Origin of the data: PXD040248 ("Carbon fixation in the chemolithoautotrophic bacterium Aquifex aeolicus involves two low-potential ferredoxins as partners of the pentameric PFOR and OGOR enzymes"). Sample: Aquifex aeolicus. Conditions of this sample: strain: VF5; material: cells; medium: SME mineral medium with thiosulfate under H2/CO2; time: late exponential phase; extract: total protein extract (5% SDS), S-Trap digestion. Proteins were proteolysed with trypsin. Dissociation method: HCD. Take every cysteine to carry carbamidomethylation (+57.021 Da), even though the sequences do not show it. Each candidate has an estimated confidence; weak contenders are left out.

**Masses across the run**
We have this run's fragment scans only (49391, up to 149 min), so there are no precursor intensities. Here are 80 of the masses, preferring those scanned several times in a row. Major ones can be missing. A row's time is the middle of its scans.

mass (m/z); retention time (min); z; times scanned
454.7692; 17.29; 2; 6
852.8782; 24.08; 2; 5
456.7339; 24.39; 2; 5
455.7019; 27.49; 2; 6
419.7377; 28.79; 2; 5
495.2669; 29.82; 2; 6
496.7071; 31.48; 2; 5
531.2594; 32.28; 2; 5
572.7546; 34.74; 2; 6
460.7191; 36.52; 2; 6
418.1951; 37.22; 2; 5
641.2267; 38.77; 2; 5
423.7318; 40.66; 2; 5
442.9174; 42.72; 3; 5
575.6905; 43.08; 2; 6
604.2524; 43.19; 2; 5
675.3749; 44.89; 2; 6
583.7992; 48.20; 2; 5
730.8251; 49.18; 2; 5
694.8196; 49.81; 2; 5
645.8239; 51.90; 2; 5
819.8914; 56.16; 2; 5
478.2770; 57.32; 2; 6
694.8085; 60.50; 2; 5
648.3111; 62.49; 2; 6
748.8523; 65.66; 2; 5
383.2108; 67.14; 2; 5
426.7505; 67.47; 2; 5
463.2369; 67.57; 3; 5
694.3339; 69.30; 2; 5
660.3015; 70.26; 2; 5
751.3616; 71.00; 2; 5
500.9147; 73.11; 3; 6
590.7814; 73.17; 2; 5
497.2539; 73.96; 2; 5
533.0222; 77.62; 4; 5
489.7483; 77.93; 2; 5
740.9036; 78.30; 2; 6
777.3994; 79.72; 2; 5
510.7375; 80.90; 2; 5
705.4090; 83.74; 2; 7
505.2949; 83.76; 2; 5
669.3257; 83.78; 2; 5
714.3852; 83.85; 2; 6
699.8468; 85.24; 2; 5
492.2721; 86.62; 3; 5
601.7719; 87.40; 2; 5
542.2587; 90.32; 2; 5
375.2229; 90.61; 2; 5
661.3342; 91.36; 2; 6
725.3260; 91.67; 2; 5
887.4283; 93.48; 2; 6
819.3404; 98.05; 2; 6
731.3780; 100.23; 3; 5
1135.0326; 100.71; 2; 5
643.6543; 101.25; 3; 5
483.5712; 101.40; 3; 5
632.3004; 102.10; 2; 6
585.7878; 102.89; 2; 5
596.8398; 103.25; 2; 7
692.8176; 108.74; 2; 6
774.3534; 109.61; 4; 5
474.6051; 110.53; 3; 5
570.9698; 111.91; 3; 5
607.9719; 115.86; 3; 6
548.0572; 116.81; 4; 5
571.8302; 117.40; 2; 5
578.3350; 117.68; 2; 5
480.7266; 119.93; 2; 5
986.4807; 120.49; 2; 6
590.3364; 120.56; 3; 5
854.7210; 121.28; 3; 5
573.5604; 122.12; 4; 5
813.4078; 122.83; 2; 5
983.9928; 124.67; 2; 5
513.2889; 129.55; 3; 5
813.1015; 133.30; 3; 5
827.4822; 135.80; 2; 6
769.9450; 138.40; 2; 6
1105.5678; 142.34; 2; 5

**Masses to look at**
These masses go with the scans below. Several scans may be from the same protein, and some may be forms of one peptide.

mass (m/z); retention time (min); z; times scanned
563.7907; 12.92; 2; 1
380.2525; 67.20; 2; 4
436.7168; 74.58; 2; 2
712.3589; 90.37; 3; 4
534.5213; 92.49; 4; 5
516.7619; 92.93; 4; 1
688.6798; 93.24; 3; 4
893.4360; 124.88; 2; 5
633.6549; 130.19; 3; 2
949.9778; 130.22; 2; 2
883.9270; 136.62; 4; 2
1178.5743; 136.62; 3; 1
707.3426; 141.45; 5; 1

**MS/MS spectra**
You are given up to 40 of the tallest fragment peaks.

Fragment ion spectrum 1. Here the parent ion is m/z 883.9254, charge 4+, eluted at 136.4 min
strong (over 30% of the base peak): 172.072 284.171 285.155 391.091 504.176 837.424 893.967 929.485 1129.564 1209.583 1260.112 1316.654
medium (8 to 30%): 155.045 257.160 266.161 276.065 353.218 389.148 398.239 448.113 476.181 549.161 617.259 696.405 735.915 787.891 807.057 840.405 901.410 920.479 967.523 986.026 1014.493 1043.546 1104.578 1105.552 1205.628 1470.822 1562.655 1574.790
Peptide: GNLIDCDILTCGDDIAIVMTHTHGVDAELVHK, probability 0.99
Protein: Fructose-1,6-bisphosphate aldolase/phosphatase (fbp, O67659)
Peak assignments: 155.045: b2-NH3; 172.072: b2; 257.160: a3; 266.161: y2-H2O; 276.065: int(DC); 284.171: y2; 285.155: b3; 389.148: int(IDC); 391.091: int(DCD); 398.239: b4; 448.113: int(CGDD); 504.176: int(IDCD); 696.405: y6; 787.891: y14++; 837.424: y15++; 840.405: y23+++; 893.967: y16++; 901.410: b8; 920.479: y17-H2O++; 929.485: y17++; 967.523: y9; 986.026: y18++; 1014.493: b9; 1043.546: y19++; 1104.578: y10; 1129.564: y21++; 1205.628: y11; 1209.583: y22++; 1260.112: y23++; 1316.654: y24++; 1562.655: b14

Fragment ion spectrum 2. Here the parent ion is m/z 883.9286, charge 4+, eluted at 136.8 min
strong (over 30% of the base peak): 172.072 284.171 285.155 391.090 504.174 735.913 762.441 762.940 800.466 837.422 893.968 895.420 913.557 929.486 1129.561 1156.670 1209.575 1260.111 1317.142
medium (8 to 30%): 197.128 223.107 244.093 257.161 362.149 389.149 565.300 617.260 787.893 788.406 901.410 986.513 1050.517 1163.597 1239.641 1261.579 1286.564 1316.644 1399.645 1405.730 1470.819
Same precursor as scan 1 and at about the same time. The peaks in common include scan 1's y14++, y15++, y16++, y17++, y21++, y22++, y23++ and y24++.
Peptide: GNLIDCDILTCGDDIAIVMTHTHGVDAELVHK, probability 0.90
Protein: Fructose-1,6-bisphosphate aldolase/phosphatase (fbp, O67659)
Peak assignments: 172.072: b2; 257.161: a3; 284.171: y2; 285.155: b3; 389.149: int(IDC); 391.090: int(DCD); 504.174: int(IDCD); 787.893: y14++; 837.422: y15++; 893.968: y16++; 901.410: b8; 929.486: y17++; 1129.561: y21++; 1209.575: y22++; 1260.111: y23++; 1316.644: y24++; 1317.142: y24++ 13C

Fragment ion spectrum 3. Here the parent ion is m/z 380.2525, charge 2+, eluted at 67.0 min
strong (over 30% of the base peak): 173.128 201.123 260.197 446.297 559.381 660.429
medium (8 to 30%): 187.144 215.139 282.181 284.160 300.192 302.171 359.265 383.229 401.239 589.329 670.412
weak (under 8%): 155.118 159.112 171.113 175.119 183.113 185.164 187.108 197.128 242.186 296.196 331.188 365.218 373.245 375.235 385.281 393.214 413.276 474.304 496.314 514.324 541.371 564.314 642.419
Peptide: VTLSVIK, probability 0.99
Protein: Fructose-1,6-bisphosphate aldolase/phosphatase (fbp, O67659)
Peak assignments: 159.112: int(SV-CO); 173.128: a2; 183.113: b2-H2O; 187.108: int(SV); 201.123: b2; 215.139: y4-NH3++; 242.186: y2-H2O; 260.197: y2; 282.181: int(LSV-H2O); 284.160: int(TLS-H2O); 296.196: b3-H2O; 300.192: int(LSV); 302.171: int(TLS); 359.265: y3; 373.245: a4; 383.229: b4-H2O; 401.239: b4; 413.276: int(LSVI); 446.297: y4; 541.371: y5-H2O; 559.381: y5; 642.419: y6-H2O; 660.429: y6

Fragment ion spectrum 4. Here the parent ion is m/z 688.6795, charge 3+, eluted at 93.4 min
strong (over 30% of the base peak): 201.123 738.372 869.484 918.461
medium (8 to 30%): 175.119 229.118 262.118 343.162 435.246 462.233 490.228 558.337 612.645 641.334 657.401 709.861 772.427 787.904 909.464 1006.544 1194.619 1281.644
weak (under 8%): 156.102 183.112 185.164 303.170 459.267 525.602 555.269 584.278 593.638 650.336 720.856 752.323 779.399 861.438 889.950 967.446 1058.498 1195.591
Peptide: DIGGFVGHSSTHPDVVNAVR, probability 0.99
Protein: Fructose-1,6-bisphosphate aldolase/phosphatase (fbp, O67659)
Peak assignments: 175.119: y1; 201.123: a2; 229.118: b2; 262.118: int(GGF); 343.162: b4; 435.246: y8++; 459.267: y4; 462.233: a5; 490.228: b5; 558.337: y5; 593.638: y17+++; 612.645: y18+++; 641.334: y12++; 650.336: y19+++; 657.401: y6; 709.861: y13++; 738.372: y14++; 772.427: y7; 779.399: y15-NH3++; 787.904: y15++; 861.438: y16++; 869.484: y8; 889.950: y17++; 909.464: y18-H2O++; 918.461: y18++; 1006.544: y9; 1058.498: b11; 1194.619: y11; 1281.644: y12

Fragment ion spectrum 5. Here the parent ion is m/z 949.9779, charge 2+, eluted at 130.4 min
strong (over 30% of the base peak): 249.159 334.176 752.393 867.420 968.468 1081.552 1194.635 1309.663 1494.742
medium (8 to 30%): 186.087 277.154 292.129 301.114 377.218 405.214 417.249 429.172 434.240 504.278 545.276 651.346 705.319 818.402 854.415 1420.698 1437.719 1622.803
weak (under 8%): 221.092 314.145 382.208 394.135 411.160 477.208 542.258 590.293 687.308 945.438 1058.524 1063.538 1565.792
Peptide: LYGAGQDLLTDTFSGNVK, probability 0.99
Protein: Fructose-1,6-bisphosphate aldolase/phosphatase (fbp, O67659)
Peak assignments: 186.087: int(GQ); 221.092: int(YG); 249.159: a2; 277.154: b2; 292.129: int(YGA); 301.114: int(GQD); 314.145: int(GAGQ); 334.176: b3; 377.218: a4; 405.214: b4; 417.249: y4; 504.278: y5; 590.293: b6; 651.346: y6; 687.308: b7-H2O; 705.319: b7; 752.393: y7; 818.402: b8; 867.420: y8; 968.468: y9; 1063.538: y10-H2O; 1081.552: y10; 1194.635: y11; 1309.663: y12; 1420.698: y13-NH3; 1437.719: y13; 1494.742: y14; 1565.792: y15; 1622.803: y16

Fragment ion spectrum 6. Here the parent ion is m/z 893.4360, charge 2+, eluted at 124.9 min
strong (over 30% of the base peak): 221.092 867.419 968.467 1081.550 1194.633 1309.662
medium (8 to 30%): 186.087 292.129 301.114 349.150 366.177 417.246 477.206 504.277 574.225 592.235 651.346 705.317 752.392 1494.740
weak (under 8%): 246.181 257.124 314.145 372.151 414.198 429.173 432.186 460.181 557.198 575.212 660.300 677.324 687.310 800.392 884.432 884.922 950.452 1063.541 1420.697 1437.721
Compared with scan 5, this peptide measures about 113.08 Da lighter. The peaks in common include that scan's y7, y8, y9, y10, y11, y12, y13 and y14. Moved by the same mass: that scan's b3 to 221.092 (b2 here), b4 to 292.129 (b3 here), b6 to 477.206 (b5 here), b7 to 592.235 (b6 here), b8 to 705.317 (b7 here).
Peptide: YGAGQDLLTDTFSGNVK, probability 0.99
Protein: Fructose-1,6-bisphosphate aldolase/phosphatase (fbp, O67659)
Peak assignments: 186.087: int(GQ); 221.092: b2; 246.181: y2; 257.124: int(AGQ); 292.129: b3; 301.114: int(GQD); 314.145: int(GAGQ); 349.150: b4; 372.151: int(AGQD); 414.198: int(GQDL); 417.246: y4; 460.181: b5-NH3; 477.206: b5; 504.277: y5; 574.225: b6-H2O; 575.212: b6-NH3; 592.235: b6; 651.346: y6; 677.324: a7; 687.310: b7-H2O; 705.317: b7; 752.392: y7; 800.392: b8-H2O; 867.419: y8; 884.432: prec-H2O++; 884.922: prec-NH3++; 950.452: y9-H2O; 968.467: y9; 1063.541: y10-H2O; 1081.550: y10; 1194.633: y11; 1309.662: y12; 1420.697: y13-NH3; 1437.721: y13; 1494.740: y14

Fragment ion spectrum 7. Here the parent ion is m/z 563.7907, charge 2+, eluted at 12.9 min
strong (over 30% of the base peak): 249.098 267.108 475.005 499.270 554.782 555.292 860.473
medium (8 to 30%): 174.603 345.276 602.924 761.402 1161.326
Peptide: EHVEKEVEK, probability 0.90
Protein: Fructose-1,6-bisphosphate aldolase/phosphatase (fbp, O67659)
Peak assignments: 249.098: b2-H2O; 267.108: b2; 499.270: y8++; 554.782: prec-H2O++; 761.402: y6; 860.473: y7

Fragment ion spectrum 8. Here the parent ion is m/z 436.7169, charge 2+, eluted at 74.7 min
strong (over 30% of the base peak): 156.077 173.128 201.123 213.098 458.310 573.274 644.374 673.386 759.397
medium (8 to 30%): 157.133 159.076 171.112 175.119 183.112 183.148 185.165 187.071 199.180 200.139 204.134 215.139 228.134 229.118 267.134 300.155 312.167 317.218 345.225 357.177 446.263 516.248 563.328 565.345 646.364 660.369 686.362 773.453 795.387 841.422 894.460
Peptide: ADIGGFVGH, probability 0.99
Protein: Fructose-1,6-bisphosphate aldolase/phosphatase (fbp, O67659)
Peak assignments: 156.077: y1; 159.076: a2; 187.071: b2; 213.098: y2; 228.134: int(IGG); 300.155: b3; 312.167: y3; 357.177: b4; 573.274: y6; 686.362: y7

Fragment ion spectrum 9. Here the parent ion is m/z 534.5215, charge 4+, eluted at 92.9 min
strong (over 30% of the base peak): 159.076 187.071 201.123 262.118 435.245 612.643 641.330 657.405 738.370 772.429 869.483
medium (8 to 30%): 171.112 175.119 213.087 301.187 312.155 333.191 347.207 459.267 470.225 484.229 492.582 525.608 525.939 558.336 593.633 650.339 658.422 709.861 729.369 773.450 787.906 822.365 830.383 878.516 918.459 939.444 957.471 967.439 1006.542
Relative to scan 4, the neutral mass is about 71.04 Da heavier. The peaks in common include that scan's y12++, y13++, y14++, y15++, y17+++, y18++, y18+++ and y19+++.
Peptide: ADIGGFVGHSSTHPDVVNAVR, probability 0.99
Protein: Fructose-1,6-bisphosphate aldolase/phosphatase (fbp, O67659)
Peak assignments: 159.076: a2; 171.112: int(IG); 175.119: y1; 187.071: b2; 213.087: int(PD); 262.118: int(GGF); 312.155: int(PDV); 435.245: y8++; 459.267: y4; 492.582: y14+++; 525.608: y15+++; 525.939: y15+++ 13C; 558.336: y5; 593.633: y17+++; 612.643: y18+++; 641.330: y12++; 650.339: y19+++; 657.405: y6; 709.861: y13++; 729.369: y14-H2O++; 738.370: y14++; 772.429: y7; 787.906: y15++; 869.483: y8; 918.459: y18++; 1006.542: y9

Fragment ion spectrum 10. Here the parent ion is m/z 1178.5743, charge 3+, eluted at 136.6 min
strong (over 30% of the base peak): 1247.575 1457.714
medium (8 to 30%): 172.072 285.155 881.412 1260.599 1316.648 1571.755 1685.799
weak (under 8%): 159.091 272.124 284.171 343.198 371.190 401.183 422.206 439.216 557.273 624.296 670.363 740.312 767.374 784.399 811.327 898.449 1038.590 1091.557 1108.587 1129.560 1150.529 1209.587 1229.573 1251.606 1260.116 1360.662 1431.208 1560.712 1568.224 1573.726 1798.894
Peptide: GNLIDCDILTCGDDIAIVMTHTHGVDAELVHK selected as M+1, probability 0.90
Protein: Fructose-1,6-bisphosphate aldolase/phosphatase (fbp, O67659)
Peak assignments: 172.072: b2; 284.171: y2; 285.155: b3; 1129.560: y21++; 1209.587: y22++; 1251.606: y23-NH3++; 1260.116: y23++; 1316.648: y24++; 1568.224: y28++

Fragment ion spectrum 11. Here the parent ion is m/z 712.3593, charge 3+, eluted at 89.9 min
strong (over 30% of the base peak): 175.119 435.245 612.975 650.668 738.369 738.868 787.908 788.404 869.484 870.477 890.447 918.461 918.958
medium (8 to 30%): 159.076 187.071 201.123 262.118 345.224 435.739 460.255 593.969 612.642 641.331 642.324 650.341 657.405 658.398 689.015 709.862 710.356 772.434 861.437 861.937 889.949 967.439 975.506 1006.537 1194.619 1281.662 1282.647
The same neutral mass as scan 9, in a different charge state, but 3 min earlier. Shared peaks include that scan's y9, y12++, y13++, y14++, y15++, y18++, y18+++ and y19+++.
Peptide: ADIGGFVGHSSTHPDVVNAVR, probability 0.99
Protein: Fructose-1,6-bisphosphate aldolase/phosphatase (fbp, O67659)
Peak assignments: 159.076: a2; 175.119: y1; 187.071: b2; 262.118: int(GGF); 345.224: y3; 435.245: y8++; 612.642: y18+++; 612.975: y18+++ 13C; 641.331: y12++; 642.324: b7-H2O; 650.341: y19+++; 657.405: y6; 709.862: y13++; 738.369: y14++; 738.868: y14++ 13C; 772.434: y7; 787.908: y15++; 788.404: y15++ 13C; 861.437: y16++; 861.937: y16++ 13C; 869.484: y8; 889.949: y17++; 890.447: y17++ 13C; 918.461: y18++; 918.958: y18++ 13C; 1006.537: y9; 1194.619: y11; 1281.662: y12

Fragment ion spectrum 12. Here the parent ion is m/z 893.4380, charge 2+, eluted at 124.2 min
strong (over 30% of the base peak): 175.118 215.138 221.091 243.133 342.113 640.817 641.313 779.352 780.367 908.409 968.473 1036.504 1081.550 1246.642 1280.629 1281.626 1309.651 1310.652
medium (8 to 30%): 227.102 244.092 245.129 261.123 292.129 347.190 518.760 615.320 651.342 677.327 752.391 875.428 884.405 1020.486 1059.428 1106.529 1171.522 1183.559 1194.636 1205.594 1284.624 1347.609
Same precursor as scan 6. Shared peaks include scan 6's b2, b3, y6, y7, y9, y10, y11 and y12.
Peptide: YGAGQDLLTDTFSGNVK, probability 0.99
Protein: Fructose-1,6-bisphosphate aldolase/phosphatase (fbp, O67659)
Peak assignments: 221.091: b2; 292.129: b3; 651.342: y6; 752.391: y7; 968.473: y9; 1081.550: y10; 1194.636: y11; 1309.651: y12; 1310.652: y12 13C

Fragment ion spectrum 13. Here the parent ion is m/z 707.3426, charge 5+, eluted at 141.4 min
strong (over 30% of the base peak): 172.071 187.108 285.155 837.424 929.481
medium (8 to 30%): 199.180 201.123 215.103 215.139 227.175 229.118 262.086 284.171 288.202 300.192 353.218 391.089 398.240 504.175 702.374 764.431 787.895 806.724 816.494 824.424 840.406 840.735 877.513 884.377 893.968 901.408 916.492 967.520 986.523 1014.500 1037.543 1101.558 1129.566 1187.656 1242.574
The same neutral mass as scan 1, at another charge, but 5 min later. The peaks in common include that scan's y2, y9, y14++, y15++, y16++, y17++, y21++ and y23+++.
Peptide: GNLIDCDILTCGDDIAIVMTHTHGVDAELVHK, probability 0.90
Protein: Fructose-1,6-bisphosphate aldolase/phosphatase (fbp, O67659)
Peak assignments: 172.071: b2; 187.108: int(VD-CO); 199.180: int(LI-CO); 201.123: int(ID-CO); 215.103: int(VD); 215.139: int(LT); 227.175: int(LI); 229.118: int(ID); 262.086: int(TC); 284.171: y2; 285.155: b3; 391.089: int(DCD); 398.240: b4; 504.175: int(IDCD); 787.895: y14++; 806.724: y22+++; 837.424: y15++; 840.406: y23+++; 840.735: y23+++ 13C; 884.377: b8-NH3; 893.968: y16++; 901.408: b8; 929.481: y17++; 967.520: y9; 1014.500: b9; 1129.566: y21++

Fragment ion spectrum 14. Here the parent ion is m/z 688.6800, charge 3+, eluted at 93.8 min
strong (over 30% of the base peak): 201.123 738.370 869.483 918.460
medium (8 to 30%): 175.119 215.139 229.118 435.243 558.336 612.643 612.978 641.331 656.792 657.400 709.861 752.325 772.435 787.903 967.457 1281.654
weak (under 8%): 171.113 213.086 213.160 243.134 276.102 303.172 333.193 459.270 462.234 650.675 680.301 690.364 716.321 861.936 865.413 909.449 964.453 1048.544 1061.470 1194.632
The same precursor as scan 4 and at about the same time. Shared peaks include scan 4's y11, y12, y12++, y13++, y14++, y15++, y18++ and y18+++.
Peptide: DIGGFVGHSSTHPDVVNAVR, probability 0.99
Protein: Fructose-1,6-bisphosphate aldolase/phosphatase (fbp, O67659)
Peak assignments: 171.113: int(IG); 175.119: y1; 201.123: a2; 213.086: int(PD); 229.118: b2; 435.243: y8++; 459.270: y4; 558.336: y5; 612.643: y18+++; 612.978: y18+++ 13C; 641.331: y12++; 657.400: y6; 709.861: y13++; 738.370: y14++; 772.435: y7; 787.903: y15++; 869.483: y8; 909.449: y18-H2O++; 918.460: y18++; 1194.632: y11; 1281.654: y12

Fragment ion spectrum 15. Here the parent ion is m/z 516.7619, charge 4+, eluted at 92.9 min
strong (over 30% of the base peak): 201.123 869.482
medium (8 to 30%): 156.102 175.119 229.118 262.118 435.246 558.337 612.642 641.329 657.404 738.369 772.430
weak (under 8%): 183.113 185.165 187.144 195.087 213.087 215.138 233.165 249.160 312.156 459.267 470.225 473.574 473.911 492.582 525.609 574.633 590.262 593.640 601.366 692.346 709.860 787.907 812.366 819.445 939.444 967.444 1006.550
The same neutral mass as scan 14, at another charge. The peaks in common include that scan's y7, y8, y8++, y12++, y13++, y14++, y15++ and y18+++.
Peptide: DIGGFVGHSSTHPDVVNAVR, probability 0.99
Protein: Fructose-1,6-bisphosphate aldolase/phosphatase (fbp, O67659)
Peak assignments: 175.119: y1; 195.087: int(GH); 201.123: a2; 213.087: int(PD); 229.118: b2; 262.118: int(GGF); 312.156: int(PDV); 435.246: y8++; 459.267: y4; 470.225: b10-H2O++; 473.574: y13+++; 473.911: y13+++ 13C; 492.582: y14+++; 525.609: y15+++; 558.337: y5; 574.633: y16+++; 593.640: y17+++; 612.642: y18+++; 641.329: y12++; 657.404: y6; 709.860: y13++; 738.369: y14++; 772.430: y7; 787.907: y15++; 869.482: y8; 1006.550: y9

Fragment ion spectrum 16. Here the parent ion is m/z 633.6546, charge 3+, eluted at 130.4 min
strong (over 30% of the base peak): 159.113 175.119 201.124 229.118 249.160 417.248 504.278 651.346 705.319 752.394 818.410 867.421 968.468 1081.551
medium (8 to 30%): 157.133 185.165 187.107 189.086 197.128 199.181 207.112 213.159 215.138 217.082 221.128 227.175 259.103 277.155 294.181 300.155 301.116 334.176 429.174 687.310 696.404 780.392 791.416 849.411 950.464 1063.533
The same neutral mass as scan 5, in a different charge state and at about the same time. Shared peaks include that scan's b8, y4, y5, y6, y7, y8, y9 and y10.
Peptide: LYGAGQDLLTDTFSGNVK, probability 0.99
Protein: Fructose-1,6-bisphosphate aldolase/phosphatase (fbp, O67659)
Peak assignments: 189.086: int(TD-CO); 197.128: int(LT-H2O); 199.181: int(LL-CO); 201.124: int(DL-CO); 215.138: int(LT); 217.082: int(TD); 227.175: int(LL); 229.118: int(DL); 249.160: a2; 259.103: int(SGN); 277.155: b2; 301.116: int(GQD); 334.176: b3; 417.248: y4; 504.278: y5; 651.346: y6; 687.310: b7-H2O; 705.319: b7; 752.394: y7; 818.410: b8; 849.411: y8-H2O; 867.421: y8; 950.464: y9-H2O; 968.468: y9; 1063.533: y10-H2O; 1081.551: y10

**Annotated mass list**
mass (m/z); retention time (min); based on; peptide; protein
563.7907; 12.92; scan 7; EHVEKEVEK; fbp
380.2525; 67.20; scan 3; VTLSVIK; fbp
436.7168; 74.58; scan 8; ADIGGFVGH; fbp
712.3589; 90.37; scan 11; ADIGGFVGHSSTHPDVVNAVR; fbp
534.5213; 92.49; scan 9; ADIGGFVGHSSTHPDVVNAVR; fbp
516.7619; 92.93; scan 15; DIGGFVGHSSTHPDVVNAVR; fbp
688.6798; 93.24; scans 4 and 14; DIGGFVGHSSTHPDVVNAVR; fbp
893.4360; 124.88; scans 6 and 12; YGAGQDLLTDTFSGNVK; fbp
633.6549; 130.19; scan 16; LYGAGQDLLTDTFSGNVK; fbp
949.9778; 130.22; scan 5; LYGAGQDLLTDTFSGNVK; fbp
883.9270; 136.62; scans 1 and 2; GNLIDCDILTCGDDIAIVMTHTHGVDAELVHK; fbp
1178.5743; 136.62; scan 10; GNLIDCDILTCGDDIAIVMTHTHGVDAELVHK selected as M+1; fbp
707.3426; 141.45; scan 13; GNLIDCDILTCGDDIAIVMTHTHGVDAELVHK; fbp

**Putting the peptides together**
- Scans 1, 2, 3, 4, 5, 6, 7, 8, 9, 10, 11, 12, 13, 14, 15 and 16: 8 peptides of Fructose-1,6-bisphosphate aldolase/phosphatase (fbp, O67659). These scans cover residues 3-71 and 89-106 of its 381 residues.